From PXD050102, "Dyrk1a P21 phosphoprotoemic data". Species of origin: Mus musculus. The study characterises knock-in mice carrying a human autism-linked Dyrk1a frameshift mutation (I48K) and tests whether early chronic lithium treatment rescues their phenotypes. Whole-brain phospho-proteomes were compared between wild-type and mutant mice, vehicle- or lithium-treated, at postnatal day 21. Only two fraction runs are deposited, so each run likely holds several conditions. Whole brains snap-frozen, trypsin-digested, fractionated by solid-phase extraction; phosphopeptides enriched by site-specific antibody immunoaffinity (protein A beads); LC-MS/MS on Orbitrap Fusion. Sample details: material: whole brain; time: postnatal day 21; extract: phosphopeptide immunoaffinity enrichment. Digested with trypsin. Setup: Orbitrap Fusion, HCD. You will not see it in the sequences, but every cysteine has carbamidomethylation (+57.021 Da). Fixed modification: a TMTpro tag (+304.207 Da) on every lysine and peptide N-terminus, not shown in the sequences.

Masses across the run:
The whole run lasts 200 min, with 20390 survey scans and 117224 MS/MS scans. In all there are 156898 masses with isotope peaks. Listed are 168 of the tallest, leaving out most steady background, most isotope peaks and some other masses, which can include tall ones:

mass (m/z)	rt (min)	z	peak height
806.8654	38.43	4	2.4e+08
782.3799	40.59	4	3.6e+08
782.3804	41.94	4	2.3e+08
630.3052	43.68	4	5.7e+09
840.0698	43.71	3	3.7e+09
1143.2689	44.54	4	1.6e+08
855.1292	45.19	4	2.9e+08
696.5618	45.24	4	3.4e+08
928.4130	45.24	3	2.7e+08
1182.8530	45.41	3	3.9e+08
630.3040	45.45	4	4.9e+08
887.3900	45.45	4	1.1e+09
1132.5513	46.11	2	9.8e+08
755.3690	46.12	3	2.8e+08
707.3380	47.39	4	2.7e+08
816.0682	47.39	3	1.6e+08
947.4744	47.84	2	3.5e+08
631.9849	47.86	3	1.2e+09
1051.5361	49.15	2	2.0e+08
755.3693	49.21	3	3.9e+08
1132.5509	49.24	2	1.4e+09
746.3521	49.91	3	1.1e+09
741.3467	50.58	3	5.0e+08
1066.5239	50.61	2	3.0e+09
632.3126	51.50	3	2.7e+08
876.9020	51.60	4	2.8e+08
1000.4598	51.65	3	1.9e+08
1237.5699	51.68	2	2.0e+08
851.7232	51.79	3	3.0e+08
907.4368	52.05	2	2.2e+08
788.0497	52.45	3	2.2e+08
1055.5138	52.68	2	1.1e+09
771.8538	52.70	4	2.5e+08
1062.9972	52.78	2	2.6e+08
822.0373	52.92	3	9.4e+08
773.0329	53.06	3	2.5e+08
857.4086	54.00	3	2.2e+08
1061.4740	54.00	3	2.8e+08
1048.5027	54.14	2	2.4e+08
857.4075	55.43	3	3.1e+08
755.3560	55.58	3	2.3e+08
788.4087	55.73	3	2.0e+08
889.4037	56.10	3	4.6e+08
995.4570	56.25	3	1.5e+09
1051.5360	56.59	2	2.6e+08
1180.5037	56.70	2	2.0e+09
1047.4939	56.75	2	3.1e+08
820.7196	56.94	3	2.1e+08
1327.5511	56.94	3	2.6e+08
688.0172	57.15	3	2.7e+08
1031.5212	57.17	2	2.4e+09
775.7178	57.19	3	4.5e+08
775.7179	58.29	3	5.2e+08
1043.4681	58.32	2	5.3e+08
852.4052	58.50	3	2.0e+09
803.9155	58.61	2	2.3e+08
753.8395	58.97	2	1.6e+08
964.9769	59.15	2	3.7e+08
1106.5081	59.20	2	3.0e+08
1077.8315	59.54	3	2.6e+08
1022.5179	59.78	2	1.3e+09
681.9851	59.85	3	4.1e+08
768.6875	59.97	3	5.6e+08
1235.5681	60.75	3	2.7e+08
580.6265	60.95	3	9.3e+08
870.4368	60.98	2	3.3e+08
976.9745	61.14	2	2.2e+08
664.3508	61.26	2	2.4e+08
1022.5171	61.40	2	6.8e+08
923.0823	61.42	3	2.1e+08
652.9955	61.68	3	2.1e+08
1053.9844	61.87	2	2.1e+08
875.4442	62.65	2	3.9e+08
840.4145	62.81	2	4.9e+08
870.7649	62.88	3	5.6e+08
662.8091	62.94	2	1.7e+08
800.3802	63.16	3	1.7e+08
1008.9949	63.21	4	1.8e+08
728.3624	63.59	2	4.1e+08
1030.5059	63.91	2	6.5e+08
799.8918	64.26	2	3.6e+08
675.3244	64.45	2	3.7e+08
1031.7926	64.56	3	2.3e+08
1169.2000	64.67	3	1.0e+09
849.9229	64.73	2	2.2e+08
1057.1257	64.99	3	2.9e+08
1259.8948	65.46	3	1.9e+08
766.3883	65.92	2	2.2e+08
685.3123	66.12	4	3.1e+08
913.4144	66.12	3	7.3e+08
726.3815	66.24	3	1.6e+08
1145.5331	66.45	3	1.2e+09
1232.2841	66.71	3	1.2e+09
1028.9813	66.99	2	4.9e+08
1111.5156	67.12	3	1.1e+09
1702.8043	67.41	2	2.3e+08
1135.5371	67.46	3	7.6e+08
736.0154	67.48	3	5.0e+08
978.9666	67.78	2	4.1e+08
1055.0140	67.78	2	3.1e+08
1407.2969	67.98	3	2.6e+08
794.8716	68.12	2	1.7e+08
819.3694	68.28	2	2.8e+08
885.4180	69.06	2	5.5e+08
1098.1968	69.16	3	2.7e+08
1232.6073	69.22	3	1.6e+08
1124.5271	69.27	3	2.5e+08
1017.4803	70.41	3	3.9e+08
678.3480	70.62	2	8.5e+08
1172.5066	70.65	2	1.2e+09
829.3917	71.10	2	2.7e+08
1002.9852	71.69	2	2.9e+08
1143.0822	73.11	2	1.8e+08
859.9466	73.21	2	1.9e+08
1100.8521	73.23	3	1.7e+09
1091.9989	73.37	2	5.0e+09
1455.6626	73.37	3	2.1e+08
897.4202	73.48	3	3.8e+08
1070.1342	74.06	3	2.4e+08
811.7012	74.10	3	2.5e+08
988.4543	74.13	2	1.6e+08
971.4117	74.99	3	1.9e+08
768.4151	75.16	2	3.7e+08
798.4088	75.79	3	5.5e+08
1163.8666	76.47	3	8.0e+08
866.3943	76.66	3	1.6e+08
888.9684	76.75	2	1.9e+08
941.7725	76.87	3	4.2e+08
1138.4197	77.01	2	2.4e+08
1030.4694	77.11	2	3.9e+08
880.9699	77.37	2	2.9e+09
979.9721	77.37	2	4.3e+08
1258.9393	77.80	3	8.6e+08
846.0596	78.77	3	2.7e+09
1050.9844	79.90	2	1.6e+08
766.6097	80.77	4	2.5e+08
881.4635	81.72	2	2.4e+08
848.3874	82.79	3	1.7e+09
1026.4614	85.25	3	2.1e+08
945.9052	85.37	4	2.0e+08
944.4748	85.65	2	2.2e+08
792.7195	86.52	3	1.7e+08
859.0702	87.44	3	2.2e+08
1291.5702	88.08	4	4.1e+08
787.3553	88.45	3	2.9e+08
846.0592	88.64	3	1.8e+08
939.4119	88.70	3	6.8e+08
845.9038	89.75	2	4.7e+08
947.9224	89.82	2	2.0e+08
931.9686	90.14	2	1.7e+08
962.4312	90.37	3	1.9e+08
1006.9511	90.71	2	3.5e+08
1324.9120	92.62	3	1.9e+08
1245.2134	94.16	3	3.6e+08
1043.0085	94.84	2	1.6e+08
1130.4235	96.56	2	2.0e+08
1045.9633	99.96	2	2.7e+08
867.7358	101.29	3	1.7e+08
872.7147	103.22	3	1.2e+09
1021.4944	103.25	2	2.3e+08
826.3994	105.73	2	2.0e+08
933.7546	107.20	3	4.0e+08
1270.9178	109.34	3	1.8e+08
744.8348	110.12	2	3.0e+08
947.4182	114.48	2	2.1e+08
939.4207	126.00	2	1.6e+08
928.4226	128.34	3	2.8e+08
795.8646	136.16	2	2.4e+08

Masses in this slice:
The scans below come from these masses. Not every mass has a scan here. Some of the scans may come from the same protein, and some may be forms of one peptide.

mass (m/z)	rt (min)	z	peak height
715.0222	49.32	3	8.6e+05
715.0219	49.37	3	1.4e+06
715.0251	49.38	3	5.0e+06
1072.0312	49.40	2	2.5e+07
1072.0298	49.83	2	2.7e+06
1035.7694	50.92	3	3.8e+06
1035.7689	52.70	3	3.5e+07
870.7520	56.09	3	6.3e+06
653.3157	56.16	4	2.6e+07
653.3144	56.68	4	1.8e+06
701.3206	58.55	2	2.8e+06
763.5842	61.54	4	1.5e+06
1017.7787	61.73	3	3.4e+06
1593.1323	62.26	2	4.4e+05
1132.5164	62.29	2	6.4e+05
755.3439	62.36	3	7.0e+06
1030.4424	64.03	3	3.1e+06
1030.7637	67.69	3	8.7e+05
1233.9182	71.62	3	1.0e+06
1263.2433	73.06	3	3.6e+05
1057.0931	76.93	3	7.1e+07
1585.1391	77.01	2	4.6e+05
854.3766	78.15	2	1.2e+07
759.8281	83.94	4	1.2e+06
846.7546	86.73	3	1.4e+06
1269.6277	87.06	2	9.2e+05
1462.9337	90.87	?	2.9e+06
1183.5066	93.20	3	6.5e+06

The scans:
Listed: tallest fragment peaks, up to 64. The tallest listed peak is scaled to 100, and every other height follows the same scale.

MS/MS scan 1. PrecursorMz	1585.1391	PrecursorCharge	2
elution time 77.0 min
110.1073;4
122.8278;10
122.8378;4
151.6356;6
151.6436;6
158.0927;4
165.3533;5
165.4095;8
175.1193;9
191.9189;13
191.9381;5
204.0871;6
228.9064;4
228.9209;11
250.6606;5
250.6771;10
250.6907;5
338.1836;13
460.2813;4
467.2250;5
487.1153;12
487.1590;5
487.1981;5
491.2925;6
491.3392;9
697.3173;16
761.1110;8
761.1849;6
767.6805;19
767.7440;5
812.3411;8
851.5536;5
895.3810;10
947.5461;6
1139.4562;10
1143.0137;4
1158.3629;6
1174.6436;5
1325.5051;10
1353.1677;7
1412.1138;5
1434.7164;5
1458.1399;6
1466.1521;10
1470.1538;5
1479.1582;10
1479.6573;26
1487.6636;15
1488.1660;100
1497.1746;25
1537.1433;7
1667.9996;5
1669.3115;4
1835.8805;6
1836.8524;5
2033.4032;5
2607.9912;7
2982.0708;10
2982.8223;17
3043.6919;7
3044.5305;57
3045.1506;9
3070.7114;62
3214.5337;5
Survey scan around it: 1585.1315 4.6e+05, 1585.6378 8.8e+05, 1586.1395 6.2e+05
Top hit: GLMAGGRPEGQYS[Phospho]EDEDT[Phospho]DTEEYR
Posterior probability: 0.65
Could also be: GLMAGGRPEGQY[Phospho]SEDEDT[Phospho]DTEEYR - 0.25
The site of the modification is ambiguous.
Identified fragments for the leading candidate: 175.12 is y1 +R, 338.18 is y2 +Y, 467.23 is y3 +E, 697.32 is y5 +TE, 812.34 is y6 +D, 947.55 is b7, 158.09 is y1-NH3, 895.38 is y7-H3PO4, 1139.46 is y9-H3PO4

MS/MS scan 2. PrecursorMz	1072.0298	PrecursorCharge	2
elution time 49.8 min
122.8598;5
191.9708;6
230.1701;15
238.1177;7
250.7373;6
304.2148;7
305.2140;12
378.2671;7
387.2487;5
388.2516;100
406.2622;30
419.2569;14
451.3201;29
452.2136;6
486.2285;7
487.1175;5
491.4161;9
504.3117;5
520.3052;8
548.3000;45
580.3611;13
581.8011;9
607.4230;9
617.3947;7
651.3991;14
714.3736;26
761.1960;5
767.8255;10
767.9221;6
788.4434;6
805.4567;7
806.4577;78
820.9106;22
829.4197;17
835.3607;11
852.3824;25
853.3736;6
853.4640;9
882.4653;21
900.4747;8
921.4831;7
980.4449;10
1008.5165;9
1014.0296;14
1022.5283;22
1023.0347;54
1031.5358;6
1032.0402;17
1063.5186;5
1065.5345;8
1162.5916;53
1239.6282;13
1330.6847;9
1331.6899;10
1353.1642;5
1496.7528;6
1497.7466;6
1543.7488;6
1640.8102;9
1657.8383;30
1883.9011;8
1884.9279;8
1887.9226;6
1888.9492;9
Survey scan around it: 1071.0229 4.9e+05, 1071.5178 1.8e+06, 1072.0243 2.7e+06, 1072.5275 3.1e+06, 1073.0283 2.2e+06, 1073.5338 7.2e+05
Top hit: T[Phospho]PPAANQASDPEEK
Posterior probability: 0.90
Identified fragments: 451.32 is y1 +K, 580.36 is y2 +E, 806.46 is y4 +PE, 921.48 is y5 +D, 1008.52 is y6 +S, 1657.84 is y13, 829.42 is y13++, 486.23 is b1 +T[Phospho], 788.44 is y4-H2O, 1543.75 is y12-NH3, 1640.81 is y13-NH3, 820.91 is y13-NH3++, 1239.63 is b10-H3PO4, 1023.03 is parent-H3PO4++, 1063.52 is parent-NH3++, 305.21 is cleaved tag
Likely also present: NEPS[Phospho]PAPPDSDAEK (2+, m/z 1071.52): 548.30 is b2, 651.40 is y3, 853.46 is y5, 980.44 is b6, 1065.53 is y7, 1162.59 is y8, 1330.68 is y10

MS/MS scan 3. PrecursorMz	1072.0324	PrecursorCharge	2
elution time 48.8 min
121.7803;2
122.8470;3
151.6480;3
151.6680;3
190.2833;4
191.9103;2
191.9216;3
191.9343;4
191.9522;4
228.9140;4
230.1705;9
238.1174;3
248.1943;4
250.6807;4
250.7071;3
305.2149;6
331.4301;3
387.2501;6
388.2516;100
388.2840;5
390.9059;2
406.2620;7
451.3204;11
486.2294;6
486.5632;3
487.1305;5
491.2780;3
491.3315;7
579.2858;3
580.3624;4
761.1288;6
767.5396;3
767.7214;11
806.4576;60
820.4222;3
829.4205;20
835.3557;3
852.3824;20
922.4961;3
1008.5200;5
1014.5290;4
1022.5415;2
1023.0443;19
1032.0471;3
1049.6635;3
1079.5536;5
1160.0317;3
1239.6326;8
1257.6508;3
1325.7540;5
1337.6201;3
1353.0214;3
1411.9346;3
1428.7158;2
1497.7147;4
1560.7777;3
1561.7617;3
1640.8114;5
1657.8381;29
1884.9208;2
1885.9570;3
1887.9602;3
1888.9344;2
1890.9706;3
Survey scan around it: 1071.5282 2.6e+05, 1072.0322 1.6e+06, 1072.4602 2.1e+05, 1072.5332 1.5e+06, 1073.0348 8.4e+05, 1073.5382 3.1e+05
Same precursor as scan 2. Shared peaks include scan 2's b1, y1, y2, y4, y6, y13 and y13++.
Top hit: T[Phospho]PPAANQASDPEEK
Posterior probability: 0.99
Identified fragments: 451.32 is y1 +K, 580.36 is y2 +E, 806.46 is y4 +PE, 1008.52 is y6 +SD, 1079.55 is y7 +A, 1560.78 is y12, 1657.84 is y13 +P, 829.42 is y13++, 486.23 is b1 +T[Phospho], 1640.81 is y13-NH3, 820.42 is y13-H2O++, 1239.63 is b10-H3PO4, 1023.04 is parent-H3PO4++, 579.29 is internal-PPAANQ, 305.21 is cleaved tag

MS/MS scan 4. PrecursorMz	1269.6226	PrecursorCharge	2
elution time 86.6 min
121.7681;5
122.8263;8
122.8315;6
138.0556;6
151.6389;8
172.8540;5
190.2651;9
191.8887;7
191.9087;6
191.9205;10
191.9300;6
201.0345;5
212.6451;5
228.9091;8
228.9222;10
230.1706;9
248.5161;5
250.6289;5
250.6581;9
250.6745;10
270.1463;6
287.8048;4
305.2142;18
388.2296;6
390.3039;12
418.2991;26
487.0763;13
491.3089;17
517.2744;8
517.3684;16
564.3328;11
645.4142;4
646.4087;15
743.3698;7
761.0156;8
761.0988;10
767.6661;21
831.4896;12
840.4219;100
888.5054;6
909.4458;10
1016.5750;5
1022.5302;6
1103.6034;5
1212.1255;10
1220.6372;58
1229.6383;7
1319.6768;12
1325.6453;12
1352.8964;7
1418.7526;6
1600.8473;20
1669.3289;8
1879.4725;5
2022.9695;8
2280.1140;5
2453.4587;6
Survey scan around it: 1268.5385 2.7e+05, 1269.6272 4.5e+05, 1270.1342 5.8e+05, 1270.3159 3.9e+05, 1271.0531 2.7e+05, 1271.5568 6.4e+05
Top hit: IVEGQGQSSEVIS[Phospho]PPEEVNR
Posterior probability: 0.99
Identified fragments: 388.23 is y3 +VNR, 517.27 is y4 +E, 743.37 is y6 +PE, 840.42 is y7 +P, 418.30 is b1 +I, 517.37 is b2 +V, 646.41 is b3 +E, 831.49 is b5 +GQ, 888.51 is b6 +G, 1016.58 is b7 +Q, 1103.60 is b8 +S, 1319.68 is b10 +SE, 1418.75 is b11 +V, 909.45 is y8-H3PO4, 1022.53 is y9-H3PO4, 2022.97 is y19-H3PO4, 1600.85 is b13-H3PO4, 390.30 is a1, 1220.64 is parent-H3PO4++, 305.21 is cleaved tag

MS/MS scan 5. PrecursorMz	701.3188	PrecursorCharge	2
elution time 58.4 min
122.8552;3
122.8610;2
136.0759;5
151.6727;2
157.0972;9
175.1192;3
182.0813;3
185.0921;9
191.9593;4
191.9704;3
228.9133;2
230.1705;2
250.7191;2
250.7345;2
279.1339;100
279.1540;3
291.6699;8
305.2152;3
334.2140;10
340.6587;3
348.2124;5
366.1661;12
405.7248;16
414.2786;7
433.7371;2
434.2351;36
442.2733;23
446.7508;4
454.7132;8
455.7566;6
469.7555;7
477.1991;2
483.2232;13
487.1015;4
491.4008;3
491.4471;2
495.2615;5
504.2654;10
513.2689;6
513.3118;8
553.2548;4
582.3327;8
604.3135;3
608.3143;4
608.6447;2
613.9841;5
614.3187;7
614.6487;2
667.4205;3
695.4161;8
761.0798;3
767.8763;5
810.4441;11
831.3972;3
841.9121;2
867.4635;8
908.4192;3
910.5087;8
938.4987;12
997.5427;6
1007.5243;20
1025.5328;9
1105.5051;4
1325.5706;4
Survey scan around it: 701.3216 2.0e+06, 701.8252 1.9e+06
Top hit: HAS[Phospho]LDGASPY
Posterior probability: 0.99
Identified fragments: 182.08 is y1 +Y, 279.13 is y2 +P, 366.17 is y3 +S, 442.27 is b1 +H, 513.31 is b2 +A, 908.42 is b5 +S[Phospho]LD, 454.71 is b5++, 483.22 is b6++ +G, 582.33 is b3-H3PO4, 695.42 is b4-H3PO4, 810.44 is b5-H3PO4, 405.72 is b5-H3PO4++, 867.46 is b6-H3PO4, 434.24 is b6-H3PO4++, 938.50 is b7-H3PO4, 469.76 is b7-H3PO4++, 1025.53 is b8-H3PO4, 1105.51 is b8-H2O, 513.27 is b8-H3PO4++, 553.25 is b8-H2O++, 414.28 is a1, 157.10 is internal-SP-CO, 185.09 is internal-SP, 136.08 is imm(Y), 305.22 is cleaved tag

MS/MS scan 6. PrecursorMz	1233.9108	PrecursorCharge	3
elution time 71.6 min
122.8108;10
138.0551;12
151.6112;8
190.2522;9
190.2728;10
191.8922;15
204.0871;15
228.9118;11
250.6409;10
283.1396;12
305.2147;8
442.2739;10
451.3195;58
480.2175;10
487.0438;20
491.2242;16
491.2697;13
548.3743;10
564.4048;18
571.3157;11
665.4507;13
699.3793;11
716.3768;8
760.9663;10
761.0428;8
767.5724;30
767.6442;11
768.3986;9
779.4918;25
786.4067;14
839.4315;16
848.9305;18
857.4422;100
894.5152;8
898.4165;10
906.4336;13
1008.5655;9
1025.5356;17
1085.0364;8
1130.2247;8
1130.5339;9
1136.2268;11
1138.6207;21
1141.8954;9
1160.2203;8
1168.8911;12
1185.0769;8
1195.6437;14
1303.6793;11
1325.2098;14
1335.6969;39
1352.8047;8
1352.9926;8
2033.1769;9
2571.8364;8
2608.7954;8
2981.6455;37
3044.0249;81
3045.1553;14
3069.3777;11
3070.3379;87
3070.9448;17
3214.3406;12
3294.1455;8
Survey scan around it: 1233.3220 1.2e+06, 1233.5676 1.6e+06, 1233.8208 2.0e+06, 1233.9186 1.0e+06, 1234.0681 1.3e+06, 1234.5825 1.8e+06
Top hit: HEQSAPALGGT[Phospho]PEQTPGQQS[Phospho]PENDNTIK
Posterior probability: 0.85
Could also be: HEQSAPALGGTPEQT[Phospho]PGQQS[Phospho]PENDNTIK - 0.15
The site of the modification is ambiguous.
Identified fragments for the leading candidate: 451.32 is y1 +K, 564.40 is y2 +I, 665.45 is y3 +T, 779.49 is y4 +N, 894.52 is y5 +D, 1008.57 is y6 +N, 906.43 is y13++, 442.27 is b1 +H, 571.32 is b2 +E, 699.38 is b3 +Q, 786.41 is b4 +S, 857.44 is b5 +A, 1025.54 is b7 +PA, 1138.62 is b8 +L, 1195.64 is b9 +G, 1303.68 is y9-H3PO4, 716.38 is y10-H3PO4++, 1085.04 is y17-H3PO4++, 768.40 is b4-H2O, 839.43 is b5-H2O, 1335.70 is b11-H3PO4, 283.14 is internal-PGQ, 305.21 is cleaved tag

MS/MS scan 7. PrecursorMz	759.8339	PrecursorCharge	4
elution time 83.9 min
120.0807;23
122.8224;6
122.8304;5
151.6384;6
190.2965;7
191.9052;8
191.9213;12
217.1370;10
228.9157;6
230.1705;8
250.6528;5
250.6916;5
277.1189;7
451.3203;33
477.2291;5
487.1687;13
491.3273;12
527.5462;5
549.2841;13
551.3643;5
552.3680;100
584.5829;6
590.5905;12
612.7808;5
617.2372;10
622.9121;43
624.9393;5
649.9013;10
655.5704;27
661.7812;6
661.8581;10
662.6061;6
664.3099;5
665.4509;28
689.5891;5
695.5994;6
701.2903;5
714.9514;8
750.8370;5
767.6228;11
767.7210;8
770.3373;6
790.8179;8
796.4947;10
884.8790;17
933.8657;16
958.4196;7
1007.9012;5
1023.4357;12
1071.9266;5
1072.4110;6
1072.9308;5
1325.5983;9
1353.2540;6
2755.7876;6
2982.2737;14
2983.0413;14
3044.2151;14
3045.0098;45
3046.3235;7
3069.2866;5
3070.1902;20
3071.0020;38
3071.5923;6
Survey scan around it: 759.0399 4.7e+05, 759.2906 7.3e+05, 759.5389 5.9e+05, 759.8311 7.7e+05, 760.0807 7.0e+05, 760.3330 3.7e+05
Top hit: EDDRS[Phospho]QHS[Phospho]SGN[Deamidated]GNDFEMITK
Posterior probability: 0.80
Could also be: EDDRS[Phospho]Q[Deamidated]HS[Phospho]SGNGNDFEMITK - 0.10
Identified fragments for the leading candidate: 451.32 is y1 +K, 552.37 is y2 +T, 665.45 is y3 +I, 796.49 is y4 +M, 549.28 is b2 +ED, 664.31 is b3 +D, 655.57 is b14+++, 790.82 is b11-H3PO4++, 933.87 is b14-H3PO4++, 1071.93 is b16-H3PO4++, 120.08 is imm(F)

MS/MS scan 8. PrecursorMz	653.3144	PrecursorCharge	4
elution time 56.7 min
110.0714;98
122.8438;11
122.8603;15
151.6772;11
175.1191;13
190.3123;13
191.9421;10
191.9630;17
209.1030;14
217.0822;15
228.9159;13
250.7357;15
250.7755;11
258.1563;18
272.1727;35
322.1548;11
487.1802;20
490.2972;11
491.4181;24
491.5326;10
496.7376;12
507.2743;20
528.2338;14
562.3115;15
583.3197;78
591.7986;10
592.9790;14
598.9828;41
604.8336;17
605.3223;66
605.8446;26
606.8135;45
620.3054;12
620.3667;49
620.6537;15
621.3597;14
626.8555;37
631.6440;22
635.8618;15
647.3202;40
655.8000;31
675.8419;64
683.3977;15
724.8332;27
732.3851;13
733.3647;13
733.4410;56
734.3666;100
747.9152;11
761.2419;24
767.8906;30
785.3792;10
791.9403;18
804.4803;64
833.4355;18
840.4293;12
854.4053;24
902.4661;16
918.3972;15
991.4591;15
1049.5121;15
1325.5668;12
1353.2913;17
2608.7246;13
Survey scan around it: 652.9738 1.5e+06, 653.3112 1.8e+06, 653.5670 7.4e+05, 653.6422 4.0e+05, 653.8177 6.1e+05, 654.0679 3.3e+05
Top hit: GAGDEVSELPAPARS[Phospho]PPRS[Phospho]PR
Posterior probability: 0.90
Identified fragments: 175.12 is y1 +R, 272.17 is y2 +P, 724.83 is y12++, 490.30 is b3 +GAG, 605.32 is b4 +D, 734.37 is b5 +E, 833.44 is b6 +V, 1049.51 is b8 +SE, 591.80 is y10-H3PO4++, 675.84 is y12-H3PO4++, 732.39 is y13-H3PO4++, 840.43 is y15-H3PO4++

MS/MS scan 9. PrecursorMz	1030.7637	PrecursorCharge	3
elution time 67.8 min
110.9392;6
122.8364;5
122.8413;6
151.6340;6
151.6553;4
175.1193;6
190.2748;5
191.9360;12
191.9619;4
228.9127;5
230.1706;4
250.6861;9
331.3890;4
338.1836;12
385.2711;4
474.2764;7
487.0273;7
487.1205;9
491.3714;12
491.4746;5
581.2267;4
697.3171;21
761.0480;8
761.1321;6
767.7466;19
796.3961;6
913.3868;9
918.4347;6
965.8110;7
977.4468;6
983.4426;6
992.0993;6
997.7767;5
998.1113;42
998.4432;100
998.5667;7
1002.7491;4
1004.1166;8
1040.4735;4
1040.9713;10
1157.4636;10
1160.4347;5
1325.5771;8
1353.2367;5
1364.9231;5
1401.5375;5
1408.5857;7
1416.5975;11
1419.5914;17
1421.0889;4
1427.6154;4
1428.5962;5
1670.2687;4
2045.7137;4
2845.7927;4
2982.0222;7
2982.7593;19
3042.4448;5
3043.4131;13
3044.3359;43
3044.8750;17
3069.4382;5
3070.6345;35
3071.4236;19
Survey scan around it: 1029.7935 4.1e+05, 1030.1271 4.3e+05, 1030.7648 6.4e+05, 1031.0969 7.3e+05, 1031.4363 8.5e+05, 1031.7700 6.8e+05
Top hit: GLMAGGRPEGQY[Phospho]SEDEDTDTEEYR with an M+1 precursor
Posterior probability: 0.45
Could also be: GLMAGGRPEGQYS[Phospho]EDEDTDTEEYR with an M+1 precursor - 0.30; GLMAGGRPEGQ[Deamidated]Y[Phospho]SEDEDTDTEEYR - 0.10
Identified fragments for the leading candidate: 175.12 is y1 +R, 338.18 is y2 +Y, 697.32 is y5 +TEE, 913.39 is y7 +TD, 1157.46 is y9 +ED, 1401.54 is y11 +ED, 2045.71 is y16, 474.28 is b7++, 997.78 is parent-H3PO4+++, 998.11 is parent-H3PO4+++ isotope, 998.44 is parent-H3PO4+++ 2nd isotope

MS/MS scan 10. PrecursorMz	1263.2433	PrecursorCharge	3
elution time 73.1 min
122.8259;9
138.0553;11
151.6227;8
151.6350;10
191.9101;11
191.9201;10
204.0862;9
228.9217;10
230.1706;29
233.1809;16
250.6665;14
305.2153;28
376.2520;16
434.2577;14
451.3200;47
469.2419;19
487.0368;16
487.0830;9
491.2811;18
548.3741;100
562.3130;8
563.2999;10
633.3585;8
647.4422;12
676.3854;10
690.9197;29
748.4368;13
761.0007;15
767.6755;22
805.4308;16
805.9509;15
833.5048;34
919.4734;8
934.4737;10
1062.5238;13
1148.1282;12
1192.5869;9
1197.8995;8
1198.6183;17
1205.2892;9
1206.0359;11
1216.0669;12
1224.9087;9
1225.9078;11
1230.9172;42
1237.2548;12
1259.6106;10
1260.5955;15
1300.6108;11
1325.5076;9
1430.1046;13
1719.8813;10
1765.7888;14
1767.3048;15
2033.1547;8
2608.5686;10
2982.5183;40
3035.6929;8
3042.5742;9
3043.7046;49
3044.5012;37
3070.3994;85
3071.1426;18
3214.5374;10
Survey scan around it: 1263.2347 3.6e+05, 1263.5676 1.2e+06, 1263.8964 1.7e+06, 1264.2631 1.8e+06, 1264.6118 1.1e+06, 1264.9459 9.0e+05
Top hit: EELEQQT[Phospho]DGDCDEEDDDKDGEVPK
Posterior probability: 0.99
Identified fragments: 451.32 is y1 +K, 548.37 is y2 +P, 647.44 is y3 +V, 833.50 is y5 +GE, 690.92 is y7++ +KD, 748.44 is y8++ +D, 805.95 is y9++ +D, 1216.07 is y16++, 434.26 is b1 +E, 563.30 is b2 +E, 676.39 is b3 +L, 805.43 is b4 +E, 919.47 is y11-NH3++, 1259.61 is b8-H3PO4, 305.22 is cleaved tag

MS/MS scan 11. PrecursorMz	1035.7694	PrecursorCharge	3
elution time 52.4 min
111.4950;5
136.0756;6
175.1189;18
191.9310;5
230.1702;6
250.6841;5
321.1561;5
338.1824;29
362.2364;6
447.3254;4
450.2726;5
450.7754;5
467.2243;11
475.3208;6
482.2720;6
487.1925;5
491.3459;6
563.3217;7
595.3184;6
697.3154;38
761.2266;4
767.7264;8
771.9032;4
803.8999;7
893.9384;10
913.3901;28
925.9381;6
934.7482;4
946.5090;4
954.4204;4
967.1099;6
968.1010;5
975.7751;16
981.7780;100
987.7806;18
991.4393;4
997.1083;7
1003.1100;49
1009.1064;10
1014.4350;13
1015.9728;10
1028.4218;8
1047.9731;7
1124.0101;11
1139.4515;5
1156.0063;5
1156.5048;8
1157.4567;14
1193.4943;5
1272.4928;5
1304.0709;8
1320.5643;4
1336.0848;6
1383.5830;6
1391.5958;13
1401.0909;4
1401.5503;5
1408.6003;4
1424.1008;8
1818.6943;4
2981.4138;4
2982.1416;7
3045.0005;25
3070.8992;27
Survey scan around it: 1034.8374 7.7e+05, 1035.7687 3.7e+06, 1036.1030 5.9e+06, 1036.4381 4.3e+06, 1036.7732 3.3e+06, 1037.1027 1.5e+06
Top hit: GLM[Oxidation]AGGRPEGQYS[Phospho]EDEDTDTEEYR
Posterior probability: 0.99
Identified fragments: 175.12 is y1 +R, 338.18 is y2 +Y, 467.22 is y3 +E, 697.32 is y5 +TE, 913.39 is y7 +TD, 1028.42 is y8 +D, 1157.46 is y9 +E, 1272.49 is y10 +D, 362.24 is b1 +G, 475.32 is b2 +L, 482.27 is b7++, 595.32 is b9++ +PE, 321.16 is y2-NH3, 1139.45 is y9-H2O, 1818.69 is y15-H3PO4, 1193.49 is y21-H3PO4++, 946.51 is b7-NH3, 803.90 is b13-H3PO4++, 925.94 is b15-H3PO4++, 1047.97 is b17-H3PO4++, 1156.01 is b19-H3PO4++, 447.33 is a2, 1003.11 is parent-H3PO4+++, 1014.44 is parent-CH4SO+++, 136.08 is imm(Y), 1156.50 is b19-H3PO4++ isotope

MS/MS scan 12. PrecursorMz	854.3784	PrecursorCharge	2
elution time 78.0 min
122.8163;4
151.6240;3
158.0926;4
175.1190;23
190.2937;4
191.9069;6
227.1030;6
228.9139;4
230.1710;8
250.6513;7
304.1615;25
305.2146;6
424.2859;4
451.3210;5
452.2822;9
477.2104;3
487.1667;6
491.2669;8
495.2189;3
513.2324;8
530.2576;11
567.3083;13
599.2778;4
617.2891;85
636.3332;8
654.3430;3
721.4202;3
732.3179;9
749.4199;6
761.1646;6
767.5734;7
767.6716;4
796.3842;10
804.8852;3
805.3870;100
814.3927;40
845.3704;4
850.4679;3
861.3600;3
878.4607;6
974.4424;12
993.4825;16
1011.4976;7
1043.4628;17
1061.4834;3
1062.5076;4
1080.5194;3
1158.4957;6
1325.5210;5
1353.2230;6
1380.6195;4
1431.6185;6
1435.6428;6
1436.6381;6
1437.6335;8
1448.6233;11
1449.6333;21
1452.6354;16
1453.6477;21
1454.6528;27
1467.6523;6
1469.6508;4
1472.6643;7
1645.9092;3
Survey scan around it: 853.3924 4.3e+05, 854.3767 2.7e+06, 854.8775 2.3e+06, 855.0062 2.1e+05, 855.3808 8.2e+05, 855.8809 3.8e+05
Top hit: FDS[Phospho]LEDSPEER
Posterior probability: 0.99
Identified fragments: 175.12 is y1 +R, 304.16 is y2 +E, 530.26 is y4 +PE, 617.29 is y5 +S, 732.32 is y6 +D, 861.36 is y7 +E, 974.44 is y8 +L, 452.28 is b1 +F, 567.31 is b2 +D, 158.09 is y1-NH3, 513.23 is y4-NH3, 599.28 is y5-H2O, 1043.46 is y9-H3PO4, 1158.50 is y10-H3PO4, 636.33 is b3-H3PO4, 749.42 is b4-H3PO4, 878.46 is b5-H3PO4, 993.48 is b6-H3PO4, 1080.52 is b7-H3PO4, 1435.64 is b10-H3PO4, 424.29 is a1, 805.39 is parent-H3PO4++, 845.37 is parent-H2O++, 227.10 is internal-PE, 305.21 is cleaved tag, 1436.64 is b10-H3PO4 isotope, 1437.63 is b10-H3PO4 2nd isotope

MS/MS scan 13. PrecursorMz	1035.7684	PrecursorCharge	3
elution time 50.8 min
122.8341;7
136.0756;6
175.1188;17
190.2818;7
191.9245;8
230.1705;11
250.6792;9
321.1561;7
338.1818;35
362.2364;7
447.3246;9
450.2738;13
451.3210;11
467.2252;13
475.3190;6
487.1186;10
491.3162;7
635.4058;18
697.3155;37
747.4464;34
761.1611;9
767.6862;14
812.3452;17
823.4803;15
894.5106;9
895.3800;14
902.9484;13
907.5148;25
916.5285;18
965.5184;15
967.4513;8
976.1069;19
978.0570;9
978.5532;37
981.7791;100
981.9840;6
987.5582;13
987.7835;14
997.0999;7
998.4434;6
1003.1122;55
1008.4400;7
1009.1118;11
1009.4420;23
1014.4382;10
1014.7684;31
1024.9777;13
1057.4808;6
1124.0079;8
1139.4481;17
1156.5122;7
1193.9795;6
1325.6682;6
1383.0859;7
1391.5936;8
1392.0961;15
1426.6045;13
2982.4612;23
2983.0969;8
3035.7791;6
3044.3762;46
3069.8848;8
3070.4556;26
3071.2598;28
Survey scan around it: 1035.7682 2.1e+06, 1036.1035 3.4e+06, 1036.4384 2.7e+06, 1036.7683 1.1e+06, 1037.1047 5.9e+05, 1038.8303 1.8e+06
Same precursor as scan 11, but 2 min earlier. A modification may sit on another residue here, which would move the fragments between the two sites. Shared peaks include scan 11's b1, b2, y1, y2, y3 and y5.
Top hit: GLM[Oxidation]AGGRPEGQYSEDEDT[Phospho]DTEEYR
Posterior probability: 0.90
Identified fragments: 175.12 is y1 +R, 338.18 is y2 +Y, 467.23 is y3 +E, 697.32 is y5 +TE, 812.35 is y6 +D, 362.24 is b1 +G, 475.32 is b2 +L, 321.16 is y2-NH3, 895.38 is y7-H3PO4, 1139.45 is y9-H3PO4, 447.32 is a2, 1003.11 is parent-H3PO4+++, 1014.44 is parent-CH4SO+++, 136.08 is imm(Y), 1014.77 is parent-CH4SO+++ isotope

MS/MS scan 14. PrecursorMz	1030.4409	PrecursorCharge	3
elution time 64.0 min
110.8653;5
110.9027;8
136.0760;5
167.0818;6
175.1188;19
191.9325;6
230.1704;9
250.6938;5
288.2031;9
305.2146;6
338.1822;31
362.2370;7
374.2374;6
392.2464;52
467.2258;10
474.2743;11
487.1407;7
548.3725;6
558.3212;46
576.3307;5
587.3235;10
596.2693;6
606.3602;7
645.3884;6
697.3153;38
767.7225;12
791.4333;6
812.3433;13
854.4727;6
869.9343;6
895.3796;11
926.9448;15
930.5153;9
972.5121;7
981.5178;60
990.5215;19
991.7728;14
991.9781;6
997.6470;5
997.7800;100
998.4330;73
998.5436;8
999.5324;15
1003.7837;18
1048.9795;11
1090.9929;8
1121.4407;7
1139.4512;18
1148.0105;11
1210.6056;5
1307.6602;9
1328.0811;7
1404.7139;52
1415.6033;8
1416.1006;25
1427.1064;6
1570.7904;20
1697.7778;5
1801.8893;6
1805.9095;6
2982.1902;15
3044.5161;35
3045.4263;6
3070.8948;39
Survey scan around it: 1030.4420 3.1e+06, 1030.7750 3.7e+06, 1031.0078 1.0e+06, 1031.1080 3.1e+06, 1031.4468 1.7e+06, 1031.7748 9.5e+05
Relative to scan 13, this peptide measures about 15.98 Da lighter. Shared peaks include scan 13's b1, y1, y2, y3, y5 and y6.
Top hit: GLMAGGRPEGQYSEDEDT[Phospho]DTEEYR
Posterior probability: 0.99
Identified fragments: 175.12 is y1 +R, 338.18 is y2 +Y, 467.23 is y3 +E, 596.27 is y4 +E, 697.32 is y5 +T, 812.34 is y6 +D, 362.24 is b1 +G, 606.36 is b3 +LM, 791.43 is b6 +AGG, 474.27 is b7++ +R, 587.32 is b9++ +PE, 926.94 is b15++, 1048.98 is b17++ +ED, 895.38 is y7-H3PO4, 1139.45 is y9-H3PO4, 930.52 is b7-NH3, 1148.01 is b19-H3PO4++, 997.78 is parent-H3PO4+++, 136.08 is imm(Y), 305.21 is cleaved tag

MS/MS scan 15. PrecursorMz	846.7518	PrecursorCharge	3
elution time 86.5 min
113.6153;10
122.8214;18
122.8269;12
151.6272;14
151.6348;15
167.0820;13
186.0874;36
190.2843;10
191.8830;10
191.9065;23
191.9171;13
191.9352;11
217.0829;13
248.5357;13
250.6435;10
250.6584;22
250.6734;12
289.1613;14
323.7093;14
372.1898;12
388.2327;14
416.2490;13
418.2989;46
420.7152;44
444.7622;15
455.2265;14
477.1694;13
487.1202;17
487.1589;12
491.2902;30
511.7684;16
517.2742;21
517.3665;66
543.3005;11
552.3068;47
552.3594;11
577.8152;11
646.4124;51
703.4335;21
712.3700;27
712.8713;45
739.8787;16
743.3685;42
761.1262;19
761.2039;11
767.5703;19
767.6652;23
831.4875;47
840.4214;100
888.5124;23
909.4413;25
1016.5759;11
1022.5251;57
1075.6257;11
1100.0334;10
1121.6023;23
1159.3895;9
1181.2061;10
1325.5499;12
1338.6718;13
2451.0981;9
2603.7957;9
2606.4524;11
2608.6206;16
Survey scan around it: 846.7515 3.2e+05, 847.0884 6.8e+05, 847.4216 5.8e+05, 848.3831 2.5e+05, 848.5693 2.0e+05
The same neutral mass as scan 4, at another charge and at about the same time. Recurring here: scan 4's b3, b5, b6, b7, y3, y4, y6 and y7.
Top hit: IVEGQGQSSEVIS[Phospho]PPEEVNR
Posterior probability: 0.99
Identified fragments: 289.16 is y2 +NR, 388.23 is y3 +V, 517.27 is y4 +E, 743.37 is y6 +PE, 372.19 is y6++, 840.42 is y7 +P, 420.72 is y7++, 418.30 is b1 +I, 517.37 is b2 +V, 646.41 is b3 +E, 703.43 is b4 +G, 831.49 is b5 +Q, 888.51 is b6 +G, 1016.58 is b7 +Q, 909.44 is y8-H3PO4, 455.23 is y8-H3PO4++, 1022.53 is y9-H3PO4, 511.77 is y9-H3PO4++, 1121.60 is y10-H3PO4, 186.09 is internal-GQ, 217.08 is internal-SE

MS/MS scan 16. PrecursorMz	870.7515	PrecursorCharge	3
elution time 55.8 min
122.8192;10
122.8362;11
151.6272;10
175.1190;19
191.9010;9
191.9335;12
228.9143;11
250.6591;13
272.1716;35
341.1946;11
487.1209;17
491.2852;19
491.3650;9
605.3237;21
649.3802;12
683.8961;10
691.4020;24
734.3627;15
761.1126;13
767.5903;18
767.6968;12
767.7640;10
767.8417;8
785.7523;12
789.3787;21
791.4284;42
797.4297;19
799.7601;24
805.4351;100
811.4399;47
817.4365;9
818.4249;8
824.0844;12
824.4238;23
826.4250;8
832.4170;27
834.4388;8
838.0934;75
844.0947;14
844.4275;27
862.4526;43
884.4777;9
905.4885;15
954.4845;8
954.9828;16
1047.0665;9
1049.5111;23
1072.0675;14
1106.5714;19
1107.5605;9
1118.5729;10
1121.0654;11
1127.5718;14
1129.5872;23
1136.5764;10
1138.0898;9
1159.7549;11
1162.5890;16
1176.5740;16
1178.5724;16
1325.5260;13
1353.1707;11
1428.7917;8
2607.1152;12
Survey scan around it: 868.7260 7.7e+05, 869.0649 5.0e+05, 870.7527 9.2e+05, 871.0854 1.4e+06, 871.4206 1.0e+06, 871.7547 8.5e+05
Same neutral mass as scan 8, at another charge. Recurring here: that scan's b4, b5, b8, y1 and y2.
Top hit: GAGDEVSELPAPARS[Phospho]PPRS[Phospho]PR
Posterior probability: 0.90
Identified fragments: 175.12 is y1 +R, 272.17 is y2 +P, 789.38 is y6, 605.32 is b4, 734.36 is b5 +E, 1049.51 is b8 +VSE, 1162.59 is b9 +L, 341.19 is y3-H3PO4, 691.40 is y6-H3PO4, 954.48 is y17-H3PO4++, 862.45 is b15-H3PO4++, 1121.07 is b19-H3PO4++, 838.09 is parent-H3PO4+++, 954.98 is y17-H3PO4++ isotope

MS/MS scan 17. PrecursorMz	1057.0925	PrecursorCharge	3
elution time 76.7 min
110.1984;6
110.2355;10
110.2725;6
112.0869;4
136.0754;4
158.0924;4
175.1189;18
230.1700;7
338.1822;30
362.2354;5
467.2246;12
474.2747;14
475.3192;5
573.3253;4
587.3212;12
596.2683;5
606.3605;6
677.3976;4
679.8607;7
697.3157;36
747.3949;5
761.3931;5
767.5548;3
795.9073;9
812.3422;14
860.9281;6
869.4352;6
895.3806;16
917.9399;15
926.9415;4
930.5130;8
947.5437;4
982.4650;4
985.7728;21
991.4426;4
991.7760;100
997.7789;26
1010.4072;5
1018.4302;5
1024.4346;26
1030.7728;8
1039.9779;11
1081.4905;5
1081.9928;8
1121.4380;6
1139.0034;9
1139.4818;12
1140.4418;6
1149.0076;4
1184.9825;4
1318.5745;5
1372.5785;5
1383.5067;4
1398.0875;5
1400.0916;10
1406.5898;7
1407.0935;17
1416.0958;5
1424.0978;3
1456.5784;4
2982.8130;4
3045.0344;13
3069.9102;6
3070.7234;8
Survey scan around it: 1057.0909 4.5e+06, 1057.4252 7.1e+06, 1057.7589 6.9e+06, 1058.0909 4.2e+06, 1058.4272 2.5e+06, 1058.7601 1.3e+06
Relative to scan 14, the neutral mass is about 79.95 Da heavier. Shared peaks include scan 14's b7++, b9++, y1, y2, y3, y4, y5 and y6.
Top hit: GLMAGGRPEGQYS[Phospho]EDEDT[Phospho]DTEEYR
Posterior probability: 0.99
Identified fragments: 175.12 is y1 +R, 338.18 is y2 +Y, 467.22 is y3 +E, 596.27 is y4 +E, 697.32 is y5 +T, 812.34 is y6 +D, 362.24 is b1 +G, 475.32 is b2 +L, 606.36 is b3 +M, 677.40 is b4 +A, 947.54 is b7 +GGR, 474.27 is b7++, 587.32 is b9++ +PE, 679.86 is b11++ +GQ, 761.39 is b12++ +Y, 158.09 is y1-NH3, 895.38 is y7-H3PO4, 1010.41 is y8-H3PO4, 1383.51 is y11-H3PO4, 930.51 is b7-NH3, 795.91 is b13-H3PO4++, 917.94 is b15-H3PO4++, 982.47 is b16-H3PO4++, 1039.98 is b17-H3PO4++, 1024.43 is parent-H3PO4+++, 112.09 is imm(R-NH3), 136.08 is imm(Y)

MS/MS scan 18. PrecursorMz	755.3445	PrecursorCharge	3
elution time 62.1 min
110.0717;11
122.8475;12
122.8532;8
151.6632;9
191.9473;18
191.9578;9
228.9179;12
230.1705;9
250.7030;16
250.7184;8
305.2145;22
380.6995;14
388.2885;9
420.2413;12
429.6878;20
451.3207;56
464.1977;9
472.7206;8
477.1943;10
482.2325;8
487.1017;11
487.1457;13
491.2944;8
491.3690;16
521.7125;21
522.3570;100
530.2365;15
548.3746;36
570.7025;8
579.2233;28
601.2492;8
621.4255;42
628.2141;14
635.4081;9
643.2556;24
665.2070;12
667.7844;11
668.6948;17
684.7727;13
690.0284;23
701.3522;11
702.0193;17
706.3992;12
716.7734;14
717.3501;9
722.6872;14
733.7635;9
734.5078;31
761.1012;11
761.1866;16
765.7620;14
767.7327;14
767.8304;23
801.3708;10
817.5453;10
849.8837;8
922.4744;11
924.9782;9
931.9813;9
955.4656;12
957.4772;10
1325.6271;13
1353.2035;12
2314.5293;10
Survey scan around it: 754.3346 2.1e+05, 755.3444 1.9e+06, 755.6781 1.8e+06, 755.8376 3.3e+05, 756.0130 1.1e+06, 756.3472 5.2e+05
Top hit: DRS[Phospho]DS[Phospho]DDQM[Oxidation]LVAK
Posterior probability: 0.99
Identified fragments: 451.32 is y1 +K, 522.36 is y2 +A, 621.43 is y3 +V, 734.51 is y4 +L, 420.24 is b1 +D, 429.69 is b4++ +RS[Phospho]D, 570.70 is b6++ +S[Phospho]D, 628.21 is b7++ +D, 765.76 is b9++ +QM[Oxidation], 817.55 is y5-CH4SO, 380.70 is b4-H3PO4++, 464.20 is b5-H3PO4++, 521.71 is b6-H3PO4++, 579.22 is b7-H3PO4++, 643.26 is b8-H3PO4++, 716.77 is b9-H3PO4++, 722.69 is parent-H3PO4+++, 305.21 is cleaved tag

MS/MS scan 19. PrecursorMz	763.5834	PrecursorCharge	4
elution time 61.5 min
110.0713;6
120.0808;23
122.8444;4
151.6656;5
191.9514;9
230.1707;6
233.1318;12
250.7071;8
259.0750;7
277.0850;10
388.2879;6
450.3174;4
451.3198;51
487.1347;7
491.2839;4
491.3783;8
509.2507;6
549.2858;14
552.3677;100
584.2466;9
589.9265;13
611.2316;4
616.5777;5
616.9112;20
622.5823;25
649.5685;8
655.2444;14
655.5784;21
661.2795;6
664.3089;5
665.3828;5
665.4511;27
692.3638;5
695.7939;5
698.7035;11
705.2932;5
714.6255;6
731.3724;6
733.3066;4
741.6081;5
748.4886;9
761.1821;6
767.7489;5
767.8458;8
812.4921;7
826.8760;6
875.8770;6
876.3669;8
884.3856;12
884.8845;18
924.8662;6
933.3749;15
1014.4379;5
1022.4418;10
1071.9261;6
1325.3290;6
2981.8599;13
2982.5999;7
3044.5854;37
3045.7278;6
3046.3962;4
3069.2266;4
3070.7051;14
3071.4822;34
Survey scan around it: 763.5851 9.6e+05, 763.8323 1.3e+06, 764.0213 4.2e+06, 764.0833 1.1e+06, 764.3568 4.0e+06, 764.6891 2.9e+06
Top hit: EDDRS[Phospho]QHS[Phospho]SGNGNDFEM[Oxidation]ITK
Posterior probability: 0.95
Identified fragments: 451.32 is y1 +K, 552.37 is y2 +T, 665.45 is y3 +I, 812.49 is y4 +M[Oxidation], 549.29 is b2 +ED, 664.31 is b3 +D, 655.24 is b14+++, 748.49 is y4-CH4SO, 509.25 is b6-H3PO4++, 661.28 is b8-H3PO4++, 733.31 is b10-H3PO4++, 933.37 is b14-H3PO4++, 110.07 is imm(H), 120.08 is imm(F), 655.58 is b14+++ isotope

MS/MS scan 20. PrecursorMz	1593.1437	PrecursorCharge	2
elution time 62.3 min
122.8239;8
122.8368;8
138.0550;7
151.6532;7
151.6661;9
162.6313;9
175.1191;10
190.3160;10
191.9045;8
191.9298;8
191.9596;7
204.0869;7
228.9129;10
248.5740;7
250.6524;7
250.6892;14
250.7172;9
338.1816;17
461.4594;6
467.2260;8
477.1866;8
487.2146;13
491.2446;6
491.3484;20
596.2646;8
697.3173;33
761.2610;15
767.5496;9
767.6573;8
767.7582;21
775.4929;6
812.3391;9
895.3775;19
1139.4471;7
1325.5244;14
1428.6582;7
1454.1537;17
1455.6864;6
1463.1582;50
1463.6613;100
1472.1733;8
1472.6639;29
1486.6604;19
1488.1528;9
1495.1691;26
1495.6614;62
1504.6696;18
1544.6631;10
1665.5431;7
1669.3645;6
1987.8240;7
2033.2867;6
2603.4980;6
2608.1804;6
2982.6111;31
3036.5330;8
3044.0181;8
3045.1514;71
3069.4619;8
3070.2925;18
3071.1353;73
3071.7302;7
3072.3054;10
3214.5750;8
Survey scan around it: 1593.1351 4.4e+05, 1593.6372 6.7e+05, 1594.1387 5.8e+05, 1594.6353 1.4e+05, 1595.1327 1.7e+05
Relative to scan 11, the neutral mass is about 79.99 Da heavier. Recurring here: scan 11's y1, y2, y3 and y5.
Top hit: GLM[Oxidation]AGGRPEGQYS[Phospho]EDEDT[Phospho]DTEEYR
Posterior probability: 0.70
Could also be: GLM[Oxidation]AGGRPEGQY[Phospho]SEDEDT[Phospho]DTEEYR - 0.20
The site of the modification is ambiguous.
Identified fragments for the leading candidate: 175.12 is y1 +R, 338.18 is y2 +Y, 467.23 is y3 +E, 596.26 is y4 +E, 697.32 is y5 +T, 812.34 is y6 +D, 895.38 is y7-H3PO4, 1139.45 is y9-H3PO4

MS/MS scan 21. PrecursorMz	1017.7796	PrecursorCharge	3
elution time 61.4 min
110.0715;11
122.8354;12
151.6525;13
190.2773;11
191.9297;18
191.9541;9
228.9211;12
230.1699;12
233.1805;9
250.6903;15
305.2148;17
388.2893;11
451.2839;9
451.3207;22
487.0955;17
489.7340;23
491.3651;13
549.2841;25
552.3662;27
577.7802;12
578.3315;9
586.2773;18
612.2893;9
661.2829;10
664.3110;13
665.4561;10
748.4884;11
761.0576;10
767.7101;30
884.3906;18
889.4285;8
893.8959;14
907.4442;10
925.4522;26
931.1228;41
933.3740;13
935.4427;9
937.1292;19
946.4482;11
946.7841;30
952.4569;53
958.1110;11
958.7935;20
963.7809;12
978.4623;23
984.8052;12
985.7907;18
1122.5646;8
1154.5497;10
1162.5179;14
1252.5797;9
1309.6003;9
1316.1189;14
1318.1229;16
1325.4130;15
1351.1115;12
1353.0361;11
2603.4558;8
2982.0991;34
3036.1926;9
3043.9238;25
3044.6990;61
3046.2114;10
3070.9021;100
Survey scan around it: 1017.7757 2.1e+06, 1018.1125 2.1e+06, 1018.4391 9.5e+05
The same neutral mass as scan 19, in a different charge state and at about the same time. Recurring here: that scan's b2, b3, y1, y2 and y3.
Top hit: EDDRS[Phospho]QHS[Phospho]SGNGNDFEM[Oxidation]ITK
Posterior probability: 0.85
Could also be: EDDRS[Phospho]QHSS[Phospho]GNGNDFEM[Oxidation]ITK - 0.05
The site of the modification is ambiguous.
Identified fragments for the leading candidate: 451.32 is y1 +K, 552.37 is y2 +T, 665.46 is y3 +I, 549.28 is b2 +ED, 664.31 is b3 +D, 748.49 is y4-CH4SO, 889.43 is b5-H3PO4, 1154.55 is b7-H3PO4, 577.78 is b7-H3PO4++, 661.28 is b8-H3PO4++, 933.37 is b14-H3PO4++, 110.07 is imm(H), 305.21 is cleaved tag

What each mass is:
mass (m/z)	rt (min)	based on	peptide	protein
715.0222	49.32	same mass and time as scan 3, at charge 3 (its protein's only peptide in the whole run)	T[Phospho]PPAANQASDPEEK	Pcp4l1 (rests on one peptide)
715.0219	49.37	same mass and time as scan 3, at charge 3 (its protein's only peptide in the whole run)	T[Phospho]PPAANQASDPEEK	Pcp4l1 (rests on one peptide)
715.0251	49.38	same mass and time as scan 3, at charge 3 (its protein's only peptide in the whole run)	T[Phospho]PPAANQASDPEEK	Pcp4l1 (rests on one peptide)
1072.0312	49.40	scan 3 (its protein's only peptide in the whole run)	T[Phospho]PPAANQASDPEEK	Pcp4l1 (rests on one peptide)
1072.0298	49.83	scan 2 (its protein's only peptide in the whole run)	T[Phospho]PPAANQASDPEEK	Pcp4l1 (rests on one peptide)
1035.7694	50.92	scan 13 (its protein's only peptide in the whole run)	GLM[Oxidation]AGGRPEGQYSEDEDT[Phospho]DTEEYR	Ric8a (rests on one peptide)
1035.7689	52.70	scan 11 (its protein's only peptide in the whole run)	GLM[Oxidation]AGGRPEGQYS[Phospho]EDEDTDTEEYR	Ric8a (rests on one peptide)
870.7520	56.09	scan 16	GAGDEVSELPAPARS[Phospho]PPRS[Phospho]PR	Cbarp
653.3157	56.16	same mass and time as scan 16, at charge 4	GAGDEVSELPAPARS[Phospho]PPRS[Phospho]PR	Cbarp
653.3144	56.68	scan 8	GAGDEVSELPAPARS[Phospho]PPRS[Phospho]PR	Cbarp
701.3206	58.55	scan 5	HAS[Phospho]LDGASPY	Cbarp
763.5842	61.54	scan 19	EDDRS[Phospho]QHS[Phospho]SGNGNDFEM[Oxidation]ITK	Sec62
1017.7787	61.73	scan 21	EDDRS[Phospho]QHS[Phospho]SGNGNDFEM[Oxidation]ITK (site uncertain)	Sec62
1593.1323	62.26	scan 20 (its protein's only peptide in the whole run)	GLM[Oxidation]AGGRPEGQYS[Phospho]EDEDT[Phospho]DTEEYR (site uncertain)	Ric8a (rests on one peptide)
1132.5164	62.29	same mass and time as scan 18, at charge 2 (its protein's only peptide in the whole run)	DRS[Phospho]DS[Phospho]DDQM[Oxidation]LVAK	Gpatch2 (rests on one peptide)
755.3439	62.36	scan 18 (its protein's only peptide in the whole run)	DRS[Phospho]DS[Phospho]DDQM[Oxidation]LVAK	Gpatch2 (rests on one peptide)
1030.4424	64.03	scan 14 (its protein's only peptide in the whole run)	GLMAGGRPEGQYSEDEDT[Phospho]DTEEYR	Ric8a (rests on one peptide)
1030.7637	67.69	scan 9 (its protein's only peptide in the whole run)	GLMAGGRPEGQY[Phospho]SEDEDTDTEEYR with an M+1 precursor (modification uncertain)	Ric8a (rests on one peptide)
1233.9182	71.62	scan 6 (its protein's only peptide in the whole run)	HEQSAPALGGT[Phospho]PEQTPGQQS[Phospho]PENDNTIK (site uncertain)	Unc79 (rests on one peptide)
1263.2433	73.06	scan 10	EELEQQT[Phospho]DGDCDEEDDDKDGEVPK	Sec62
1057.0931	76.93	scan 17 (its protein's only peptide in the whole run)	GLMAGGRPEGQYS[Phospho]EDEDT[Phospho]DTEEYR	Ric8a (rests on one peptide)
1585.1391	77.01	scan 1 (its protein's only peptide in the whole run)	GLMAGGRPEGQYS[Phospho]EDEDT[Phospho]DTEEYR (site uncertain)	Ric8a (rests on one peptide)
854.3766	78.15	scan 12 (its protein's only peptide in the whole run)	FDS[Phospho]LEDSPEER	Sdhaf4 (rests on one peptide)
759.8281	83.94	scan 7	EDDRS[Phospho]QHS[Phospho]SGN[Deamidated]GNDFEMITK (uncertain)	Sec62
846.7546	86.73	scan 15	IVEGQGQSSEVIS[Phospho]PPEEVNR	Kif1b
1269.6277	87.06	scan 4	IVEGQGQSSEVIS[Phospho]PPEEVNR	Kif1b
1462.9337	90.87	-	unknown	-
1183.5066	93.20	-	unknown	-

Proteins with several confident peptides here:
- Scans 5, 8 and 16: 2 peptides of Voltage-dependent calcium channel beta subunit-associated regulatory protein (Cbarp, Q66L44). These scans cover residues 288-297 and 506-526 of its 698 residues.
- Scans 7, 10, 19 and 21: 2 peptides of Translocation protein SEC62 (Sec62, Q8BU14). These scans cover residues 349-392 of its 398 residues.